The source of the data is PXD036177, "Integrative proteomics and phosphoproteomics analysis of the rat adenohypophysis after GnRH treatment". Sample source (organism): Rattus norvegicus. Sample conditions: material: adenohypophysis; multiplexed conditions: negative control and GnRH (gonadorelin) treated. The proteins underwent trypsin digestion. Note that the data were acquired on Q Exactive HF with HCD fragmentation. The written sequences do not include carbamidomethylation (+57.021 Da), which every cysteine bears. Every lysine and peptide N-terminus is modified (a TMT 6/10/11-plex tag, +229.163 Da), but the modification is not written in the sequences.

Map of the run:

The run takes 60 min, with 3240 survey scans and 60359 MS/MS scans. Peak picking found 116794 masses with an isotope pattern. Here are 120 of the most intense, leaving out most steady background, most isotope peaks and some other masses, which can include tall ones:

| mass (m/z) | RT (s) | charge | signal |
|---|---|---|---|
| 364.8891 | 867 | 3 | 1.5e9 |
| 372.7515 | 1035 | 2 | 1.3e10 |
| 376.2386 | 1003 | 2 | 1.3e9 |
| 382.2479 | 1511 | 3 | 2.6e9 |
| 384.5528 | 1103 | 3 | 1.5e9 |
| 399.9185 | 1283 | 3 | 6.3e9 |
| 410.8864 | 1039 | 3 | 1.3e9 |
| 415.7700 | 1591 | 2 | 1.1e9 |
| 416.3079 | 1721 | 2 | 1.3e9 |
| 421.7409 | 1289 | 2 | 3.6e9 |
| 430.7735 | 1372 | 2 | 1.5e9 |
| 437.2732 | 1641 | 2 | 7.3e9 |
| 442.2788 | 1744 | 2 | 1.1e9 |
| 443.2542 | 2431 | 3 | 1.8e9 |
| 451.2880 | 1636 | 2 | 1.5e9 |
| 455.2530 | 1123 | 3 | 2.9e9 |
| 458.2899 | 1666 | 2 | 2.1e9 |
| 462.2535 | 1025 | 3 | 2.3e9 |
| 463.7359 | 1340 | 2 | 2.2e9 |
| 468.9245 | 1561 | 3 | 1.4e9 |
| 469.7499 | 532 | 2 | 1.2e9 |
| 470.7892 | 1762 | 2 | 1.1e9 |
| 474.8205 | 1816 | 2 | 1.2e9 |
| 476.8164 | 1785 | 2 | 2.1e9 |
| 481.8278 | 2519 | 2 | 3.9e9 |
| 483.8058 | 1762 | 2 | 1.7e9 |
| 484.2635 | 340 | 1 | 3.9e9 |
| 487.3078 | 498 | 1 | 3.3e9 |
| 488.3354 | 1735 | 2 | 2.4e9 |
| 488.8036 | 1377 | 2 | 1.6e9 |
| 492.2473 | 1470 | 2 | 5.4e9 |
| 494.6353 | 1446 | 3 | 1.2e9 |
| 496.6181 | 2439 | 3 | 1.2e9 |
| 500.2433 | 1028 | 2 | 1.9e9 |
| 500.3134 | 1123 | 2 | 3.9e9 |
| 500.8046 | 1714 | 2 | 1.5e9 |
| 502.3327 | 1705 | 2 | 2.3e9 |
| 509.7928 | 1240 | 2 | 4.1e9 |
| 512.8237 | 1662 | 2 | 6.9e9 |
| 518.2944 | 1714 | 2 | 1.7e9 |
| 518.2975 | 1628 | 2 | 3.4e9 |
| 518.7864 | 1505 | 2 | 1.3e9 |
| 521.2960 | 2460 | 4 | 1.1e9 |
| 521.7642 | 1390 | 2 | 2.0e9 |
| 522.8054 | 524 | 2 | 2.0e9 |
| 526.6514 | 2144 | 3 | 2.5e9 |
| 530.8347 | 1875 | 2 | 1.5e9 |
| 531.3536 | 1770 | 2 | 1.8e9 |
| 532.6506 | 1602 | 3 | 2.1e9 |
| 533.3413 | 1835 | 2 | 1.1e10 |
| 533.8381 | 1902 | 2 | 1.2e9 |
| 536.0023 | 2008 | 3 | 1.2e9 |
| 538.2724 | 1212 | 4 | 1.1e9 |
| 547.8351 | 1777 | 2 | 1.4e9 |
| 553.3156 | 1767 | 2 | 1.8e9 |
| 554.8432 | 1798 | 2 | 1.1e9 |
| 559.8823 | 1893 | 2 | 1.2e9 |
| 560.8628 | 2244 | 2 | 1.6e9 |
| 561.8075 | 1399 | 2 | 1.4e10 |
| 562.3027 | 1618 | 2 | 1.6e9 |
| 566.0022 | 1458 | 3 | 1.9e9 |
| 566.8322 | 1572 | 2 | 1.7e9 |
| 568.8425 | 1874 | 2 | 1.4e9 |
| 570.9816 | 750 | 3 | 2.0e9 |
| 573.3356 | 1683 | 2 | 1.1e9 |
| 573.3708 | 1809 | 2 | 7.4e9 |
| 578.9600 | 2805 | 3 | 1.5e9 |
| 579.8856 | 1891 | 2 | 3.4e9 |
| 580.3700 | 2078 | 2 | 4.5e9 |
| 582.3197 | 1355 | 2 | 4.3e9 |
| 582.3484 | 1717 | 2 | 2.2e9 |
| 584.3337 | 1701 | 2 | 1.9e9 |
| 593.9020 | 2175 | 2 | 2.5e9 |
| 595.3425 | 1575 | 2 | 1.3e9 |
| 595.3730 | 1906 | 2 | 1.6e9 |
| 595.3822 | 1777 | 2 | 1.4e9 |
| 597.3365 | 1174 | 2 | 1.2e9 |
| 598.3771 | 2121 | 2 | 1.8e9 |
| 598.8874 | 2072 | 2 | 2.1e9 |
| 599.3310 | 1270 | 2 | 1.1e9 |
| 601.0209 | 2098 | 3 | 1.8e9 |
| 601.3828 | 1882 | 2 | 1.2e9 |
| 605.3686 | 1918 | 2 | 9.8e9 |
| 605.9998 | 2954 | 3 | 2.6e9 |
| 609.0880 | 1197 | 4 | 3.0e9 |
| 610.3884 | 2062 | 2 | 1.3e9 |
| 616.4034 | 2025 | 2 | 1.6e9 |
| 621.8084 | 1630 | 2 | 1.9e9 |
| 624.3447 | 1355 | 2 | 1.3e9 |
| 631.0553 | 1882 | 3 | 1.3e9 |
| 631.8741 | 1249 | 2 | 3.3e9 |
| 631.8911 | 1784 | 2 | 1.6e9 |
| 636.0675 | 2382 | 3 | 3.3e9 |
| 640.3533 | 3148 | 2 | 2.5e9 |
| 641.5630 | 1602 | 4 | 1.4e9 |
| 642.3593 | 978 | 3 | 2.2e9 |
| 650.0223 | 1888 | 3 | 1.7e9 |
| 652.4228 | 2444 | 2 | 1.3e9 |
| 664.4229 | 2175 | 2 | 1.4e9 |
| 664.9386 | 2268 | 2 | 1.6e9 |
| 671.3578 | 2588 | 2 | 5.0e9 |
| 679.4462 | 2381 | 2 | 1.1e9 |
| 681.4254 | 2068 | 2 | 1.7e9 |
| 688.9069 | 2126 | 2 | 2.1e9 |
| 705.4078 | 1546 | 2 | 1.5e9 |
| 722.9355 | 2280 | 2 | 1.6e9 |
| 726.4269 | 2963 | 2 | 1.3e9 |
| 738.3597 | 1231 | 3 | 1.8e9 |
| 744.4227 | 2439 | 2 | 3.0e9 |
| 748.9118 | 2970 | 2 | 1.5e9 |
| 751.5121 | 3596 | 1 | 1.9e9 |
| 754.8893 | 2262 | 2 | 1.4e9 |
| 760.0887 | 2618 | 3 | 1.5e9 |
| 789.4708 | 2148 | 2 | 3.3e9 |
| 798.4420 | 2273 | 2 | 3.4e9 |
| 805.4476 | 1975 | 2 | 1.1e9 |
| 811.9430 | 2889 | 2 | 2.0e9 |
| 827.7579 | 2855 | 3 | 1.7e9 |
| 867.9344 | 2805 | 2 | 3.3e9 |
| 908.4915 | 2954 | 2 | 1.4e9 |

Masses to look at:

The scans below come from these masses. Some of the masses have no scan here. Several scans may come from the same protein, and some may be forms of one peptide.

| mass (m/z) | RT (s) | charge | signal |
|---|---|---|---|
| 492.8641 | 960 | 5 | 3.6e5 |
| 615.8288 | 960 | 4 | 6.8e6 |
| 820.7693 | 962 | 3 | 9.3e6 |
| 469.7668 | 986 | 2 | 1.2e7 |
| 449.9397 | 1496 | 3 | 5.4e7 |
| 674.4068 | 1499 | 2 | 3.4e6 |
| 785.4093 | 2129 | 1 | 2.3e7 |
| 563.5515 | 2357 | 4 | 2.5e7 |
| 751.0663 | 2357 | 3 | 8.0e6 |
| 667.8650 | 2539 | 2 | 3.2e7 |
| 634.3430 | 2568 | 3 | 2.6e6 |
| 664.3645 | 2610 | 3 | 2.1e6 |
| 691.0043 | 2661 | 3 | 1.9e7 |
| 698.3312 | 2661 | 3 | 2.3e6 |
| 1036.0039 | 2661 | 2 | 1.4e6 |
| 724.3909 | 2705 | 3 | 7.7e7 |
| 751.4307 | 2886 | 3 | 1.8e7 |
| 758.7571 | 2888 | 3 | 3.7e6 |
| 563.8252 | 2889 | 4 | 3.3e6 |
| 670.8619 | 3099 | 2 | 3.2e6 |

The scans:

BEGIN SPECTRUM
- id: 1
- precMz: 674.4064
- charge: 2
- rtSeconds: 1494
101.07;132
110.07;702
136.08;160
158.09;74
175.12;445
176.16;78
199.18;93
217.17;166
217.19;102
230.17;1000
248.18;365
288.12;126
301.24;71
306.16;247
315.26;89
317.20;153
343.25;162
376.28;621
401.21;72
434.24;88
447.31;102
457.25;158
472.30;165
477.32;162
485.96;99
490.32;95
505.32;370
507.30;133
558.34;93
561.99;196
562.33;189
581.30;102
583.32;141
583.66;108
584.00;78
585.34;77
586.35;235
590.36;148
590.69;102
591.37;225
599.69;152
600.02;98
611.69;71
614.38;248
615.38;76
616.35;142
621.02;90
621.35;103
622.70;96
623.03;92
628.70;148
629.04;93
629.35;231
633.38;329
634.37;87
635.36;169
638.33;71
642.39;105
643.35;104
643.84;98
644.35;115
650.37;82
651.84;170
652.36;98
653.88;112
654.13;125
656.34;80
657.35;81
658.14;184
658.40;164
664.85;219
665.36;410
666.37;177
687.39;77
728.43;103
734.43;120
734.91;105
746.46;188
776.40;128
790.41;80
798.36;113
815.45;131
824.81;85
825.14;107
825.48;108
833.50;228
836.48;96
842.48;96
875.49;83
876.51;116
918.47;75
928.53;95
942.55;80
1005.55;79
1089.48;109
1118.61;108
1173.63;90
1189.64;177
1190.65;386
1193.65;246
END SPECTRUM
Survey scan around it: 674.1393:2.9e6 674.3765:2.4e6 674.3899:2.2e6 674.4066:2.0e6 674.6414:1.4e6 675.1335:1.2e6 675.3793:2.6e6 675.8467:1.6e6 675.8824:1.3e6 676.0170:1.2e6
Peptide: IEYVHTK (very high)
Fragment annotation:
ion	m/z
imm H	110.07
imm Y	136.08
cleaved tag	230.17
a1	315.26
b1	343.25
y1	376.28
b2	472.30
y2	477.32
y3	614.38
b3	635.36
b4	734.43
y5	876.51
y6	1005.55
Likely co-fragmented peptide: SLQEQLSSAR (2+, m/z 674.38): y1 175.12, b3 558.34, b4 687.39, y8 918.47, b6 928.53, b9 1173.63

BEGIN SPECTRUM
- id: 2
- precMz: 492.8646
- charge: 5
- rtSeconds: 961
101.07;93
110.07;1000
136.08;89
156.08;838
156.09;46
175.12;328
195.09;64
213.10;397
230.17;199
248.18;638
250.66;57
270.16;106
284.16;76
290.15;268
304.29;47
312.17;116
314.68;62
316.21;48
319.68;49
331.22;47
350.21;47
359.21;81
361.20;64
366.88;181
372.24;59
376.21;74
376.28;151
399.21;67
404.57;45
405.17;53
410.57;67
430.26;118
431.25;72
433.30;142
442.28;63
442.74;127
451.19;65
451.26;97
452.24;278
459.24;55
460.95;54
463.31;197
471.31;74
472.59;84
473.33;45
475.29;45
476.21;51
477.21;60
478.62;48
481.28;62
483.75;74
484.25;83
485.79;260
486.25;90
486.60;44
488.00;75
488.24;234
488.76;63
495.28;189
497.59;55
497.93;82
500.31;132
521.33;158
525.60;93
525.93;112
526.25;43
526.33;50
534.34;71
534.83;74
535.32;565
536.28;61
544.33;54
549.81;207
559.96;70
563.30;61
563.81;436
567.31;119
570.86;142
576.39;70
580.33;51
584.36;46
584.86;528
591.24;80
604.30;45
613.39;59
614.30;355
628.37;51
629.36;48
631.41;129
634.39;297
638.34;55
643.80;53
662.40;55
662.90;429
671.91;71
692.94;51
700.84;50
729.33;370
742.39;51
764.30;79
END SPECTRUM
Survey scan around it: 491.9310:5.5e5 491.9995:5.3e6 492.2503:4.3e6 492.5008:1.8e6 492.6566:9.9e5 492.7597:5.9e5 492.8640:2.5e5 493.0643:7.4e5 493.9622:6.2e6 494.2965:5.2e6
Peptide: AAQQAASSSGQGQQAQTPTGK (high)
Fragment annotation:
ion	m/z
imm Q	101.07
cleaved tag	230.17
y4^2+	316.21
b2	372.24
y1	376.28
y2	433.30
b3	500.31
y3	534.34
y4-H2O	613.39
b4	628.37
y4	631.41

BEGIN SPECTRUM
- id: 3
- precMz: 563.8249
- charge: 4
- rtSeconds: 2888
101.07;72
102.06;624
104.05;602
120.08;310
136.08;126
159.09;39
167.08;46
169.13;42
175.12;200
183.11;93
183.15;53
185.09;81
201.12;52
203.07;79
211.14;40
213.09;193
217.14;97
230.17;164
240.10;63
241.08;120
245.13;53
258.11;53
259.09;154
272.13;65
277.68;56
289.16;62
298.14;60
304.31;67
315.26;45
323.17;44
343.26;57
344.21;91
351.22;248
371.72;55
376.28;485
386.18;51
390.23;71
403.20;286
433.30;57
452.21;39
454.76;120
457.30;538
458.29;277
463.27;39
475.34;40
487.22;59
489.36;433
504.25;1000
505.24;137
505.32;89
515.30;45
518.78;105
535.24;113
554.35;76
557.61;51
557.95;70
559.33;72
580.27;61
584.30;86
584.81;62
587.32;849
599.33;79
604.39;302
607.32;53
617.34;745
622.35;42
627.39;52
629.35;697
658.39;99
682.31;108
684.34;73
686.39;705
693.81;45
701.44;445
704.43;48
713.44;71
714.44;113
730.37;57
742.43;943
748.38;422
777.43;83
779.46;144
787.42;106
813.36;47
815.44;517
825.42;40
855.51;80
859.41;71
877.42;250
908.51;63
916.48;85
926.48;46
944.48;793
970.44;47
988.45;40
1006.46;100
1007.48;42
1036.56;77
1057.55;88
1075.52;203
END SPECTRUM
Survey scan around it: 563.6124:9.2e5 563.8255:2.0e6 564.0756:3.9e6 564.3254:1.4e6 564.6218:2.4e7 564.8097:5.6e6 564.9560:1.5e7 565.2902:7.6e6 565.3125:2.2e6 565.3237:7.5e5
Peptide: NLPPQEQMISALPDIK (very high)
Fragment annotation:
ion	m/z
imm Q	101.07
imm E	102.06
imm M	104.05
cleaved tag	230.17
internal-PPQ	323.17
b1	344.21
y4^2+	351.22
y1	376.28
internal-MISA	403.20
b2	457.30
y2	489.36
b3	554.35
parent-H2O^4+	559.33
internal-PPQEQ	580.27
y3	604.39
y4	701.44
b5	779.46
b6	908.51
b7	1036.56

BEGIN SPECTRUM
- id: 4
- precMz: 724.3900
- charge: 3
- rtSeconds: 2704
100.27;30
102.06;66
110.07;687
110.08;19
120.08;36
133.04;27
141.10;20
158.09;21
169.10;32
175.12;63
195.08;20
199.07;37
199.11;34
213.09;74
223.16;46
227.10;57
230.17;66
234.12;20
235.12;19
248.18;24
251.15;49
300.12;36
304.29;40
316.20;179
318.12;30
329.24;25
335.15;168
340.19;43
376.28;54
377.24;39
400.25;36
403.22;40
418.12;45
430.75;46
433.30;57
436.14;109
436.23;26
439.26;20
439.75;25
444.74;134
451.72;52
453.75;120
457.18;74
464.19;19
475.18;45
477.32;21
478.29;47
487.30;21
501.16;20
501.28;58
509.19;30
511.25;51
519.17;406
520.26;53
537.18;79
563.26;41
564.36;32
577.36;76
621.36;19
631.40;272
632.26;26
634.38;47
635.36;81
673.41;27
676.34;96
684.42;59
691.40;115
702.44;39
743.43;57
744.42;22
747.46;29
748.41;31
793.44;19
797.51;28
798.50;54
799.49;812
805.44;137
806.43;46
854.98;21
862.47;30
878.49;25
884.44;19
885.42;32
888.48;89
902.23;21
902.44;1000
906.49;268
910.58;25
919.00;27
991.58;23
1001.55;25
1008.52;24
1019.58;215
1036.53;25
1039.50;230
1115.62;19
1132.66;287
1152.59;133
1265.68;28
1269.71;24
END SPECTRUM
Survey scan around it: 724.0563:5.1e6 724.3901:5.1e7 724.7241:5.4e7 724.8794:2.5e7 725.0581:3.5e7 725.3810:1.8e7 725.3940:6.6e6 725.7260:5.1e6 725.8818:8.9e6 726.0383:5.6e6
Peptide: FTVNNTILHPEIVECR (very high)
Fragment annotation:
ion	m/z
imm E	102.06
imm H	110.07
imm F	120.08
imm C(cam)	133.04
y1-NH3	158.09
y1	175.12
internal-PE-CO	199.11
internal-LH-CO	223.16
internal-PE	227.10
cleaved tag	230.17
internal-HP	235.12
internal-LH	251.15
y2-NH3	318.12
y2	335.15
internal-PEI	340.19
b1	377.24
internal-PEIV	439.26
y7^2+	451.72
y3	464.19
b2	478.29
y8-H2O^2+	511.25
y8^2+	520.26
y4	563.26
b3	577.36
b9^2+	635.36
y5	676.34
b4	691.40
b11^2+	748.41
b5	805.44
a6	878.49
y7-H2O	884.44
y7-NH3	885.42
b6-H2O	888.48
y7	902.44
b6	906.49
b14^2+	919.00
a7	991.58
b7	1019.58
y8	1039.50
b8-NH3	1115.62
b8	1132.66
y9	1152.59
y10	1265.68
b9	1269.71

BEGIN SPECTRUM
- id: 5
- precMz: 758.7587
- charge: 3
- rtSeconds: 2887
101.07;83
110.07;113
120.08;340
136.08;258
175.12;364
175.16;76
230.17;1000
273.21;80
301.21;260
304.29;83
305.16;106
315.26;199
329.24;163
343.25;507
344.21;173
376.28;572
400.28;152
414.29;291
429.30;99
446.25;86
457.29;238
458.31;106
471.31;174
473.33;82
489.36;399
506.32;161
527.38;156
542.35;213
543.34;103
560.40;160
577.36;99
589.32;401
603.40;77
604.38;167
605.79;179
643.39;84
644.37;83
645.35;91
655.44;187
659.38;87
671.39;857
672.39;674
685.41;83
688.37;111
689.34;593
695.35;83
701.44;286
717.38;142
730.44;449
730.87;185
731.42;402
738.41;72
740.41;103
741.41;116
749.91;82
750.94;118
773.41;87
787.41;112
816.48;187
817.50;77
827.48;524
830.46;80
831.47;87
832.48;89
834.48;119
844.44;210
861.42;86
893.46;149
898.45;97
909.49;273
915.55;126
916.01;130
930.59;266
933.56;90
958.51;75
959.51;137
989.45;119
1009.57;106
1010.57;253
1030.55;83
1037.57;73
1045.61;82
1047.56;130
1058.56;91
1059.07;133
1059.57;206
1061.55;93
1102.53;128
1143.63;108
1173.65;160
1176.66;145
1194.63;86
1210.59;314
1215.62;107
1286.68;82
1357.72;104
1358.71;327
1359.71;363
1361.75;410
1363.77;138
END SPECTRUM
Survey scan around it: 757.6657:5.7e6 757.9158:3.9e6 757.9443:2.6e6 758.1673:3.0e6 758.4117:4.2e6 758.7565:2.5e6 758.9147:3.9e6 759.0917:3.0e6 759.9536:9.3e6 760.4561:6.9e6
Peptide: NLPPQEQMISALPDIK and a sodium ion in place of a proton (+21.982 Da), position not fixed by the fragments (low)
Fragment annotation:
ion	m/z
imm Q	101.07
cleaved tag	230.17
b1	344.21
y1	376.28
a2	429.30
b2	457.29
y2	489.36
y8^2+	543.34
y3	604.38
y4	701.44
y14^2+	909.49
a7	1030.55
b7	1058.56

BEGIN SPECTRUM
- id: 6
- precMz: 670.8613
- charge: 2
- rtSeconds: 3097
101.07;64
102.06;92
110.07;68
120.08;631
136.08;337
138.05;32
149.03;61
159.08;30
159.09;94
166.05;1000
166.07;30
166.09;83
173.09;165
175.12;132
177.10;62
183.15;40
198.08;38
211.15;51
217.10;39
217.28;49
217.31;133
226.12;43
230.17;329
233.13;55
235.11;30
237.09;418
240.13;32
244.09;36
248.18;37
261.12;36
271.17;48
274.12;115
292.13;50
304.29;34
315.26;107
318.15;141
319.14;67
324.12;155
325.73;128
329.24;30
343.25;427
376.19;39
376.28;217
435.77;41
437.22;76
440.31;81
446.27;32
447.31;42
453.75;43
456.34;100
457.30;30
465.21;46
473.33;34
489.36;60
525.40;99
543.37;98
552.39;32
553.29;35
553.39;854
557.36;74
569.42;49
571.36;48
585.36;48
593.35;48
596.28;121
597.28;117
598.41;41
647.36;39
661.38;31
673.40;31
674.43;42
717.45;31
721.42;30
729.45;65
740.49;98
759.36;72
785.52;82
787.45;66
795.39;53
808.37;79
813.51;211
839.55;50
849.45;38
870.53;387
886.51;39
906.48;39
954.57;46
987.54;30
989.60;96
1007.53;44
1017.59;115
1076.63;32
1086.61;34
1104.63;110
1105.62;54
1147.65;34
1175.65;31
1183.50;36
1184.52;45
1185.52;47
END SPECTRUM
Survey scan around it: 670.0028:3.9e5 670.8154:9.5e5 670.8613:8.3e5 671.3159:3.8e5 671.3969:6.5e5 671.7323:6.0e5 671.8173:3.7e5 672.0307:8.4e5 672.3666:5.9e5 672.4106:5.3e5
Peptide: LPLPYGFSAM[+15.9949] (very high)
Fragment annotation:
ion	m/z
y1-CH4SO	102.06
imm F	120.08
imm Y	136.08
internal-SA	159.08
y1	166.05
y2-CH4SO	173.09
internal-PL-CO	183.15
internal-PL	211.15
internal-FS-H2O	217.10
cleaved tag	230.17
internal-PY-CO	233.13
internal-FS	235.11
y2	237.09
internal-PY	261.12
internal-GFS-H2O	274.12
internal-GFS	292.13
a1	315.26
internal-PYG	318.15
y3	324.12
b1	343.25
b2	440.31
internal-PYGF	465.21
a3	525.40
b3	553.39
b5	813.51
b6	870.53
a7	989.60
b7	1017.59
a8	1076.63
b8-H2O	1086.61
b8	1104.63

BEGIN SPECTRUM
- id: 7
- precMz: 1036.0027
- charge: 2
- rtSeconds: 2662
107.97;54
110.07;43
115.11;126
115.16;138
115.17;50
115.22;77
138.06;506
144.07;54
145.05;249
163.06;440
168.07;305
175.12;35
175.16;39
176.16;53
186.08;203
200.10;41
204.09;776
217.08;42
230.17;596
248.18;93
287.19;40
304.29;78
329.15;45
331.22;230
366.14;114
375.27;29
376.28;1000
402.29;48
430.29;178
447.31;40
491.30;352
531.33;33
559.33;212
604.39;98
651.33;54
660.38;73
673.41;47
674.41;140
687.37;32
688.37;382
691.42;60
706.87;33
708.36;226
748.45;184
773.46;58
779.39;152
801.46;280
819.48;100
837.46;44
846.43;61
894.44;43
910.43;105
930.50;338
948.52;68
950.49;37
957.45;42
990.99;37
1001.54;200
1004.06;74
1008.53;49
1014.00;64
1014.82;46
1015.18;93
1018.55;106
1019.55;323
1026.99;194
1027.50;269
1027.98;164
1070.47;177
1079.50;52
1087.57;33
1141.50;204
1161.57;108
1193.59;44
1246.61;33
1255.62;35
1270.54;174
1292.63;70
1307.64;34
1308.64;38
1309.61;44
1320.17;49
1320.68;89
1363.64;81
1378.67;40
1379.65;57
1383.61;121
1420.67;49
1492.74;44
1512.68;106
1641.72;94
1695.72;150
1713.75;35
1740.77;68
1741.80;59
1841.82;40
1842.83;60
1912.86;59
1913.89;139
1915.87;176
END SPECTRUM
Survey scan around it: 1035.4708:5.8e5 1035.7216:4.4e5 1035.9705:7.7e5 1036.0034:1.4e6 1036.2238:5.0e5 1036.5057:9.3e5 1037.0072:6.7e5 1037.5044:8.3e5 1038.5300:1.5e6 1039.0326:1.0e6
Peptide: TVEEIEACMAGCDK (very high)
Fragment annotation:
ion	m/z
cleaved tag	230.17
b1	331.22
y1	376.28
a2	402.29
b2	430.29
y2	491.30
a3	531.33
b3	559.33
y3	651.33
a4	660.38
b4	688.37
y4	708.36
a5	773.46
y5	779.39
b5	801.46
y6	910.43
b6	930.50
b7	1001.54
parent-H2O^2+	1026.99
parent-NH3^2+	1027.50
y7	1070.47
y8	1141.50
b8	1161.57
y9	1270.54
b10	1363.64
b11	1420.67
y11	1512.68
y12	1641.72
b13	1695.72
y13	1740.77

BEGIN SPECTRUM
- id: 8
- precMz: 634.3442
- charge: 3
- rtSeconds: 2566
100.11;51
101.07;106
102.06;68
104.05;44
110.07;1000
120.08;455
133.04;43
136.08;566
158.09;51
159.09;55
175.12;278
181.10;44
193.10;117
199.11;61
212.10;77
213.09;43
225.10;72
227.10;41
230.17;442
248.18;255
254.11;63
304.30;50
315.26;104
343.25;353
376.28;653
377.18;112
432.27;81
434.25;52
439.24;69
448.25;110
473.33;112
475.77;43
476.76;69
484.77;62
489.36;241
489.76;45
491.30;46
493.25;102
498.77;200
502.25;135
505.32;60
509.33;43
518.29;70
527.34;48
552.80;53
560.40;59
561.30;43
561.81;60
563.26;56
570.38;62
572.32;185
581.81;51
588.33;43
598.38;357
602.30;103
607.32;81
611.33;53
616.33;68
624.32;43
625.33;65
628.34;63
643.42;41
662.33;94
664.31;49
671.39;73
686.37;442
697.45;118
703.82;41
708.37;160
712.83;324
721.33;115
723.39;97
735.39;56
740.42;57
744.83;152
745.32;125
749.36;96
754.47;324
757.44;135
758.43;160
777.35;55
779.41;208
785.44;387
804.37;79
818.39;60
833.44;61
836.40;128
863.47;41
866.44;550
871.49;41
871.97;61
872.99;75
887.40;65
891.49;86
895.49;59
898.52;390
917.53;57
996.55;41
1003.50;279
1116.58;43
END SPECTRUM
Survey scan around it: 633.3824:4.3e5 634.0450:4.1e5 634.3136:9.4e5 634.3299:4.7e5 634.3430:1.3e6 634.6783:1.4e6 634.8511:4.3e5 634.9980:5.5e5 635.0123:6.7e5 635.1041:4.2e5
Peptide: INDNVLHSAFEVGTR (very high)
Fragment annotation:
ion	m/z
imm E	102.06
imm H	110.07
imm F	120.08
y1-NH3	158.09
y1	175.12
internal-HS	225.10
cleaved tag	230.17
a1	315.26
b1	343.25
y9-H2O^2+	493.25
y9^2+	502.25
b7^2+	518.29
b8-H2O^2+	552.80
y5	561.30
b8^2+	561.81
b3	572.32
b9-H2O^2+	588.33
parent-H2O^3+	628.34
b4	686.37
y6	708.37
b11^2+	735.39
a5	757.44
y7	779.41
b5	785.44
y8	866.44
b6	898.52
y9	1003.50
y10	1116.58

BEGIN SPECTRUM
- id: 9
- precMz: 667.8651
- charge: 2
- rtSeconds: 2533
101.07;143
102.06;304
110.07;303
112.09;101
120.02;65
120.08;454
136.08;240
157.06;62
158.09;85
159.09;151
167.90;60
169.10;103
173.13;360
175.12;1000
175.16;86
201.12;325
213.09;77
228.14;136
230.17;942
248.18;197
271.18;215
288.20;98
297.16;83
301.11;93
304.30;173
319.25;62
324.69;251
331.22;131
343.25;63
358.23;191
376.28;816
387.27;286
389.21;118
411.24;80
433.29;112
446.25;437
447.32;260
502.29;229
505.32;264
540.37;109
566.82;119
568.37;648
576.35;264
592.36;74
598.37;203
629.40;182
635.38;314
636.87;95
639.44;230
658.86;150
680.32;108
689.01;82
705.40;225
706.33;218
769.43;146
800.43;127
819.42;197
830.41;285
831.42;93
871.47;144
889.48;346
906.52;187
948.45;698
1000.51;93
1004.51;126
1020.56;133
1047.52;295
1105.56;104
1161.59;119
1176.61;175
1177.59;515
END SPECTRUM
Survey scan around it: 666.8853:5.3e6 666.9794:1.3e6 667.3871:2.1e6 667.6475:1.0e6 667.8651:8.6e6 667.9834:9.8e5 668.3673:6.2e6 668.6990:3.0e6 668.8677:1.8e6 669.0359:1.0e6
Peptide: TDMELEVLR (very high)
Fragment annotation:
ion	m/z
imm E	102.06
imm R-NH3	112.09
y1-NH3	158.09
y1	175.12
cleaved tag	230.17
y2-NH3	271.18
y2	288.20
b1	331.22
y3	387.27
b2	446.25
y5	629.40
parent-H2O^2+	658.86
b4	706.33
y7-H2O	871.47
y7	889.48
b6	948.45
y8	1004.51
b7	1047.52

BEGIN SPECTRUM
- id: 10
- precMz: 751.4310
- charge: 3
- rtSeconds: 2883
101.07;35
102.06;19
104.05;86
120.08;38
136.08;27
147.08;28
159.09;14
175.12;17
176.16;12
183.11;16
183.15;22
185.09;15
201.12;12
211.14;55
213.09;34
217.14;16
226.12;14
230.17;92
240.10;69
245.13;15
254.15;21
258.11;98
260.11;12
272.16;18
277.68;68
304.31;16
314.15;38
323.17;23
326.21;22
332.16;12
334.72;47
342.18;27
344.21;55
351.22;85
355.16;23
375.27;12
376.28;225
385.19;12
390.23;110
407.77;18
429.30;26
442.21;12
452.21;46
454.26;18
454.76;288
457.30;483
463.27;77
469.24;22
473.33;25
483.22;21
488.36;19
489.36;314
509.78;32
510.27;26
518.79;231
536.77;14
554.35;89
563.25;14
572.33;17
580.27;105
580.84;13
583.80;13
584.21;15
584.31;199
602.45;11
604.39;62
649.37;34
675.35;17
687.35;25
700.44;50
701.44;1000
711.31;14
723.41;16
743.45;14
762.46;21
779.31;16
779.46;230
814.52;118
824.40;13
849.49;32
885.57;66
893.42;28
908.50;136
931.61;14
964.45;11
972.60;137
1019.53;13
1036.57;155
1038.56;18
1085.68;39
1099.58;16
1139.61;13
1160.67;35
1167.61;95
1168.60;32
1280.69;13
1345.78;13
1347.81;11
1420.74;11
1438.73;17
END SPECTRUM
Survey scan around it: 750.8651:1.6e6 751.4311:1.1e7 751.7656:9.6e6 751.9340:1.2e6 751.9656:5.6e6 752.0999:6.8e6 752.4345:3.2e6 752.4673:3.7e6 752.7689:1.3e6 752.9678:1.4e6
Same neutral mass as scan 3, in a different charge state and at about the same time. The peaks in common include scan 3's b5, b6, b7, y1, y2, y3, y4 and y4^2+.
Peptide: NLPPQEQMISALPDIK (very high)
Fragment annotation:
ion	m/z
imm Q	101.07
imm E	102.06
imm M	104.05
internal-IS-H2O	183.11
internal-LP-CO	183.15
internal-PD-CO	185.09
internal-IS	201.12
internal-LP	211.14
internal-PD	213.09
internal-MI-CO	217.14
internal-PQ	226.12
cleaved tag	230.17
internal-QE-H2O	240.10
internal-MI	245.13
internal-ISA-H2O	254.15
internal-QE	258.11
internal-QM	260.11
internal-ISA	272.16
internal-MIS-H2O	314.15
internal-PPQ	323.17
internal-MIS	332.16
b1	344.21
y4^2+	351.22
internal-PQE	355.16
y1	376.28
y5^2+	407.77
a2	429.30
internal-PPQE	452.21
b2	457.30
internal-PQEQ	483.22
y2	489.36
b3	554.35
internal-PPQEQ	580.27
y3	604.39
y4	701.44
internal-PPQEQM	711.31
b5	779.46
y5	814.52
y6	885.57
b6	908.50
y7	972.60
b7-NH3	1019.53
b7	1036.57
y8	1085.68
a8	1139.61
b8	1167.61
b9	1280.69
b11-H2O	1420.74

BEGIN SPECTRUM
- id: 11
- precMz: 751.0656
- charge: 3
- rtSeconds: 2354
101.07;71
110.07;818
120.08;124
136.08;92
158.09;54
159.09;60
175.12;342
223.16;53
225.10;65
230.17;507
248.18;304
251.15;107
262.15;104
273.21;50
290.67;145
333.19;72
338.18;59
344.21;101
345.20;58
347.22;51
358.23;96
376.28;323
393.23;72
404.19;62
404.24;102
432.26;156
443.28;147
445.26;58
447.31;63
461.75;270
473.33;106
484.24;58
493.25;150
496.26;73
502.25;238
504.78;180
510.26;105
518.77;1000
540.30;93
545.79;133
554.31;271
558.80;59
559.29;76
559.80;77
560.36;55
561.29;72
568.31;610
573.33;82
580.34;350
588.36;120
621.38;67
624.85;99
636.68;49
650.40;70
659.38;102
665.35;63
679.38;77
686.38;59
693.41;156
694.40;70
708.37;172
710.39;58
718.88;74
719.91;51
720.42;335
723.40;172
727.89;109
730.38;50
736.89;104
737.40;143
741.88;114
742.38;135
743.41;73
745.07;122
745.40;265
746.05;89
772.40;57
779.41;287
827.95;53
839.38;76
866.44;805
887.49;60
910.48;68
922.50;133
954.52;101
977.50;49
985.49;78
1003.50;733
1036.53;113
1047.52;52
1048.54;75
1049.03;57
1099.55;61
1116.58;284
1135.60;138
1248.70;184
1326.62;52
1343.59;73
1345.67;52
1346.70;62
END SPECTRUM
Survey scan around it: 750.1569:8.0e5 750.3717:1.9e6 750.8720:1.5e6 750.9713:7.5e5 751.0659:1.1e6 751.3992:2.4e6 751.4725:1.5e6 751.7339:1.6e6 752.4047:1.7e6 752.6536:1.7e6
Against scan 8, this peptide measures about 350.16 Da heavier. Recurring here: that scan's y1, y6, y7, y8, y9, y9^2+ and y10. Moved by the same mass, divided by the ion's charge: that scan's b3 to 922.50 (b6 here), b4 to 1036.53 (b7 here), b5 to 1135.60 (b8 here), b6 to 1248.70 (b9 here), b8^2+ to 736.89 (b11^2+ here).
Peptide: NVHINDNVLHSAFEVGTR (very high)
Fragment annotation:
ion	m/z
imm H	110.07
imm F	120.08
y1-NH3	158.09
y1	175.12
internal-HI-CO	223.16
internal-HS	225.10
cleaved tag	230.17
internal-HI	251.15
b3^2+	290.67
y3	333.19
internal-LHS	338.18
b1	344.21
b4^2+	347.22
b5^2+	404.24
y4	432.26
b2	443.28
b6^2+	461.75
y9-H2O^2+	493.25
y9^2+	502.25
b7-NH3^2+	510.26
b7^2+	518.77
y10^2+	558.80
y10^2+ isotope	559.29
b8-NH3^2+	559.80
b8^2+	568.31
b3	580.34
b9^2+	624.85
y12^2+	665.35
y6	708.37
b11-H2O^2+	727.89
b11^2+	736.89
b11^2+ isotope	737.40
parent-H2O^3+	745.07
parent-NH3^3+	745.40
b12^2+	772.40
y7	779.41
y8	866.44
b14^2+	910.48
b6	922.50
y9-H2O	985.49
y9	1003.50
b7	1036.53
y10-NH3	1099.55
y10	1116.58
b8	1135.60
b9	1248.70

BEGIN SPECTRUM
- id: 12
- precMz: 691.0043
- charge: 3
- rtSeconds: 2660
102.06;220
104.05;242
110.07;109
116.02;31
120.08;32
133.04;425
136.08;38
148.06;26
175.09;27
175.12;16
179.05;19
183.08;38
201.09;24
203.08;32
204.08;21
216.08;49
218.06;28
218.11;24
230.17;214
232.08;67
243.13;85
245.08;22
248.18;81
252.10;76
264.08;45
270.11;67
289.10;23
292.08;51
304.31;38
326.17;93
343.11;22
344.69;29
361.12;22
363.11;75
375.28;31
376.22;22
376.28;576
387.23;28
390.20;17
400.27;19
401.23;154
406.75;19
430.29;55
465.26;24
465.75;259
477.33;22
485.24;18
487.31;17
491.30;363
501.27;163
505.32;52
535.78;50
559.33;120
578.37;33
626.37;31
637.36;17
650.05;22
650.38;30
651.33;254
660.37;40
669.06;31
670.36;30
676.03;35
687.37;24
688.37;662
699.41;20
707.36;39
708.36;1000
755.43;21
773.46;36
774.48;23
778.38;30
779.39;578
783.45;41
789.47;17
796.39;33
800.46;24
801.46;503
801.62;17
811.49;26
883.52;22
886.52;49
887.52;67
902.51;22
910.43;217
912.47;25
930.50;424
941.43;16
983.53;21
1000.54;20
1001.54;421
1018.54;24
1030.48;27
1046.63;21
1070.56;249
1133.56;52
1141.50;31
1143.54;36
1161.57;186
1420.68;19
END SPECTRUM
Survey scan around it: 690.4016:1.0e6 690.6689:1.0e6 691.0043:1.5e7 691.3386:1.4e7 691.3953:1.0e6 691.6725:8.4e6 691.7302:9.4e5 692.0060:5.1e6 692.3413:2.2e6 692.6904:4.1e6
Same neutral mass as scan 7, at another charge and at about the same time. Recurring here: that scan's b8, y1, y2, y3, y4, y5, y6 and y8.
Peptide: TVEEIEACMAGCDK (very high)
Fragment annotation:
ion	m/z
imm E	102.06
imm M	104.05
imm C(cam)	133.04
internal-MA-CO	175.09
internal-EA-H2O	183.08
internal-EA	201.09
internal-MA	203.08
internal-AC-CO	204.08
internal-GC	218.06
cleaved tag	230.17
internal-AC	232.08
internal-EI	243.13
internal-CM-CO	264.08
internal-AGC	289.10
internal-CM	292.08
y3^2+	326.17
internal-EAC-H2O	343.11
internal-EAC	361.12
internal-ACM	363.11
y1	376.28
y5^2+	390.20
b2	430.29
y2	491.30
b3	559.33
y3	651.33
a4	660.37
b4-H2O	670.36
b4	688.37
y4	708.36
a5	773.46
y5	779.39
b5-H2O	783.45
b5	801.46
a6	902.51
y6	910.43
b6	930.50
b7-H2O	983.53
b7	1001.54
y8	1141.50
b8	1161.57

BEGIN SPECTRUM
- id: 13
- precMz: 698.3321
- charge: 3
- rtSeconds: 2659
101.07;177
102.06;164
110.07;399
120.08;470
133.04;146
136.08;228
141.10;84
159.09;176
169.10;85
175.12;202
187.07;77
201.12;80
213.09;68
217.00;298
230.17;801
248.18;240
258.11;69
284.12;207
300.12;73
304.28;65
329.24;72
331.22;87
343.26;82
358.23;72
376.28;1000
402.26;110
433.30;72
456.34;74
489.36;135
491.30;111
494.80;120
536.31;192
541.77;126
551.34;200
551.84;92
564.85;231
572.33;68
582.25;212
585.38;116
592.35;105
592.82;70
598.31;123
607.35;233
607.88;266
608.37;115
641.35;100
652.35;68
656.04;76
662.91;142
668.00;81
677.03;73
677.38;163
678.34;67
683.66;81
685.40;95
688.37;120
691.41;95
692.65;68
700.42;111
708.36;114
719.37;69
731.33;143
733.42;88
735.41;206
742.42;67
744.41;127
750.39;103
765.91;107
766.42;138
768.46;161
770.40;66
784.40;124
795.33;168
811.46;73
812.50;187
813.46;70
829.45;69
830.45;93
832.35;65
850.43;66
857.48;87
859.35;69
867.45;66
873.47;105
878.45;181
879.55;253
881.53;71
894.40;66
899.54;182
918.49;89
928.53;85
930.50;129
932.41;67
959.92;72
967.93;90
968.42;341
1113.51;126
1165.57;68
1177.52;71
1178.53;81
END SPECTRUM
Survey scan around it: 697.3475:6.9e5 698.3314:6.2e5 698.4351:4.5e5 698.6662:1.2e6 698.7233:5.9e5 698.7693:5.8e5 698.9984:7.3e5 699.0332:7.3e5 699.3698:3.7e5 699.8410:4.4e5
Peptide: unknown

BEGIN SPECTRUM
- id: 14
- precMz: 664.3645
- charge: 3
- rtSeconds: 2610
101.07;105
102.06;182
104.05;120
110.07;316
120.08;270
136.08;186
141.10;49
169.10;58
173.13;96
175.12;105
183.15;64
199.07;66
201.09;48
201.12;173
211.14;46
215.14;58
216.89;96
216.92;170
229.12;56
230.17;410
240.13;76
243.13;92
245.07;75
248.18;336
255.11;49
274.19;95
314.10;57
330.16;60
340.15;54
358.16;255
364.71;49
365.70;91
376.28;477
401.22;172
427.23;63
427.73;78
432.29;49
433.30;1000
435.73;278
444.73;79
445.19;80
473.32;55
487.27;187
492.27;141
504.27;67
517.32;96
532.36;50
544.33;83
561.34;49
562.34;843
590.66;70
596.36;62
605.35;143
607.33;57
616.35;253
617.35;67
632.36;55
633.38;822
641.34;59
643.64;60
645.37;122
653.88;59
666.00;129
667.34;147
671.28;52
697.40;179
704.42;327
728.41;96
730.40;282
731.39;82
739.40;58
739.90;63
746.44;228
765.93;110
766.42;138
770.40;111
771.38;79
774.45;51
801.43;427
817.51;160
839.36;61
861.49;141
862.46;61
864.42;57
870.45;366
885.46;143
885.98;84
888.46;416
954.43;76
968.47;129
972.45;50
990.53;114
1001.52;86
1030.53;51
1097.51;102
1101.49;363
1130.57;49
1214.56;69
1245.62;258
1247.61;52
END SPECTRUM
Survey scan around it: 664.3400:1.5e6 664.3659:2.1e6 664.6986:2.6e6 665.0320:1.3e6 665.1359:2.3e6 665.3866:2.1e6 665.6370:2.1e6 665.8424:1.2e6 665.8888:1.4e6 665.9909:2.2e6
Peptide: ASVENASLEDLAEGK (very high)
Fragment annotation:
ion	m/z
imm E	102.06
cleaved tag	230.17
internal-SLE	330.16
internal-LED-H2O	340.15
internal-LED	358.16
y1	376.28
y2	433.30
y3-H2O	544.33
y3	562.34
b4	616.35
y4	633.38
b5	730.40
b6	801.43
y6	861.49
b7-H2O	870.45
b7	888.46
y7	990.53
b10	1245.62

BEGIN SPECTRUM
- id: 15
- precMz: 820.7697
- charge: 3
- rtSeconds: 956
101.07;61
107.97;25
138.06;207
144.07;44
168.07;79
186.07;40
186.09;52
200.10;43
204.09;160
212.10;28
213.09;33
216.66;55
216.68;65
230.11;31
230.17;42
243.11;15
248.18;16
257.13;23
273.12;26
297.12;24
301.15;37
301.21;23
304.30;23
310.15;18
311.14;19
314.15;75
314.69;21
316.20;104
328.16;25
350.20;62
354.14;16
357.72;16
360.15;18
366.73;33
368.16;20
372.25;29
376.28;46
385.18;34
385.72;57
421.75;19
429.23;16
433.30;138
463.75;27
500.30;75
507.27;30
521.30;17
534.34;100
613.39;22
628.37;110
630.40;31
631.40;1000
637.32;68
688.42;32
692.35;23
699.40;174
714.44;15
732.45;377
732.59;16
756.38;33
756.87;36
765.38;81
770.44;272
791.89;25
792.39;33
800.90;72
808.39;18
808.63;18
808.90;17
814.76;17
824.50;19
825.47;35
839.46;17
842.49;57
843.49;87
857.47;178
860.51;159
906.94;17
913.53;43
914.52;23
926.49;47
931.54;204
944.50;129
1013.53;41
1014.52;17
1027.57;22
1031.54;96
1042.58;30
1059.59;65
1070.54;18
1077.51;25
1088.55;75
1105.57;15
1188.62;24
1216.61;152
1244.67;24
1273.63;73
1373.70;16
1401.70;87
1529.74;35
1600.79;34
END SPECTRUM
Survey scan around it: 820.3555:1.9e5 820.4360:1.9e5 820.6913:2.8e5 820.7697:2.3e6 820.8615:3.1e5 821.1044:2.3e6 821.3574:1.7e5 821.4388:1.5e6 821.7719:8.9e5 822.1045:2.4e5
Same neutral mass as scan 2, at another charge and at about the same time. The peaks in common include scan 2's b2, b3, b4, y1, y2, y3, y4 and y4^2+.
Peptide: AAQQAASSSGQGQQAQTPTGK (very high)
Fragment annotation:
ion	m/z
imm Q	101.07
internal-GQ	186.09
internal-AQ	200.10
internal-QT-H2O	212.10
internal-QT	230.11
cleaved tag	230.17
internal-GQG	243.11
internal-QQ	257.13
internal-SGQ	273.12
internal-AQT	301.15
b1	301.21
internal-QGQ	314.15
y4^2+	316.20
internal-AQQ	328.16
y5-H2O^2+	357.72
internal-SSGQ	360.15
y5^2+	366.73
b2	372.25
y1	376.28
internal-GQQA	385.18
y6-H2O^2+	421.75
y2	433.30
b3	500.30
y8-H2O^2+	521.30
y3	534.34
y4-H2O	613.39
b4	628.37
y4	631.40
b5	699.40
y5-H2O	714.44
y5	732.45
b6	770.44
parent-H2O^3+	814.76
b7-H2O	839.46
y6-H2O	842.49
y6-NH3	843.49
b7	857.47
y6	860.51
y7-H2O	913.53
y7-NH3	914.52
b8-H2O	926.49
y7	931.54
b8	944.50
b9-H2O	1013.53
b9-NH3	1014.52
b9	1031.54
y8-NH3	1042.58
y8	1059.59
b10-H2O	1070.54
b10	1088.55
a11	1188.62
b11	1216.61
y10	1244.67
b12	1273.63
a13	1373.70
b13	1401.70
b14	1529.74
b15	1600.79

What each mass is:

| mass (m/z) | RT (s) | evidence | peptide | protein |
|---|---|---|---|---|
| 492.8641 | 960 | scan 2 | AAQQAASSSGQGQQAQTPTGK | Csnk1a1 |
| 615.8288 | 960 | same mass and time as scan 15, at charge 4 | AAQQAASSSGQGQQAQTPTGK | Csnk1a1 |
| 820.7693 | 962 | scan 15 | AAQQAASSSGQGQQAQTPTGK | Csnk1a1 |
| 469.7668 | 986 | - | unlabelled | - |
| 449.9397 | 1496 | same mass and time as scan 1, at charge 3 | IEYVHTK | Csnk1a1 |
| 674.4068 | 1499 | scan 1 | IEYVHTK | Csnk1a1 |
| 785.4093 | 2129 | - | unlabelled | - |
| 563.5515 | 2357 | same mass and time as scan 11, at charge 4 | NVHINDNVLHSAFEVGTR | Gfus |
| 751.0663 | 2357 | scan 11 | NVHINDNVLHSAFEVGTR | Gfus |
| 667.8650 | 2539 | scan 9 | TDMELEVLR | Pepd |
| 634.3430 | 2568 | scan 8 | INDNVLHSAFEVGTR | Gfus |
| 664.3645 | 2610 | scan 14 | ASVENASLEDLAEGK | Rif1 |
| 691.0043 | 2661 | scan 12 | TVEEIEACMAGCDK | Pepd |
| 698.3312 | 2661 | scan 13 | unlabelled | - |
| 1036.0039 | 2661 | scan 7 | TVEEIEACMAGCDK | Pepd |
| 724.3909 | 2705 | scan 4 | FTVNNTILHPEIVECR | Pepd |
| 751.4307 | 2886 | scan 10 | NLPPQEQMISALPDIK | Ppm1g |
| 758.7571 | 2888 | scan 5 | NLPPQEQMISALPDIK and a sodium ion in place of a proton (+21.982 Da), position not fixed by the fragments (only a guess) | Ppm1g, if the peptide is right |
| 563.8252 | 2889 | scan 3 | NLPPQEQMISALPDIK | Ppm1g |
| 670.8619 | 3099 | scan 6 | LPLPYGFSAM[+15.9949] | Ppm1g |

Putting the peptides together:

- Scans 1, 2 and 15: 2 peptides of non-specific serine/threonine protein kinase (Csnk1a1, A0ABK0LL64). These scans cover residues 124-130 and 305-325 of its 378 residues.
- Scans 3, 6 and 10: 2 peptides of Protein phosphatase 1G (Ppm1g, F1LNI5). These scans cover residues 23-32 and 407-422 of its 542 residues. Scan 5 may belong here too.
- Scans 4, 7, 9 and 12: 3 peptides of Xaa-Pro dipeptidase (Pepd, Q5I0D7). These scans cover residues 169-184, 188-196 and 471-484 of its 492 residues.
- Scans 8 and 11: 2 peptides of GDP-L-fucose synthase (Gfus, G3V762). These scans cover residues 90-107 of its 351 residues.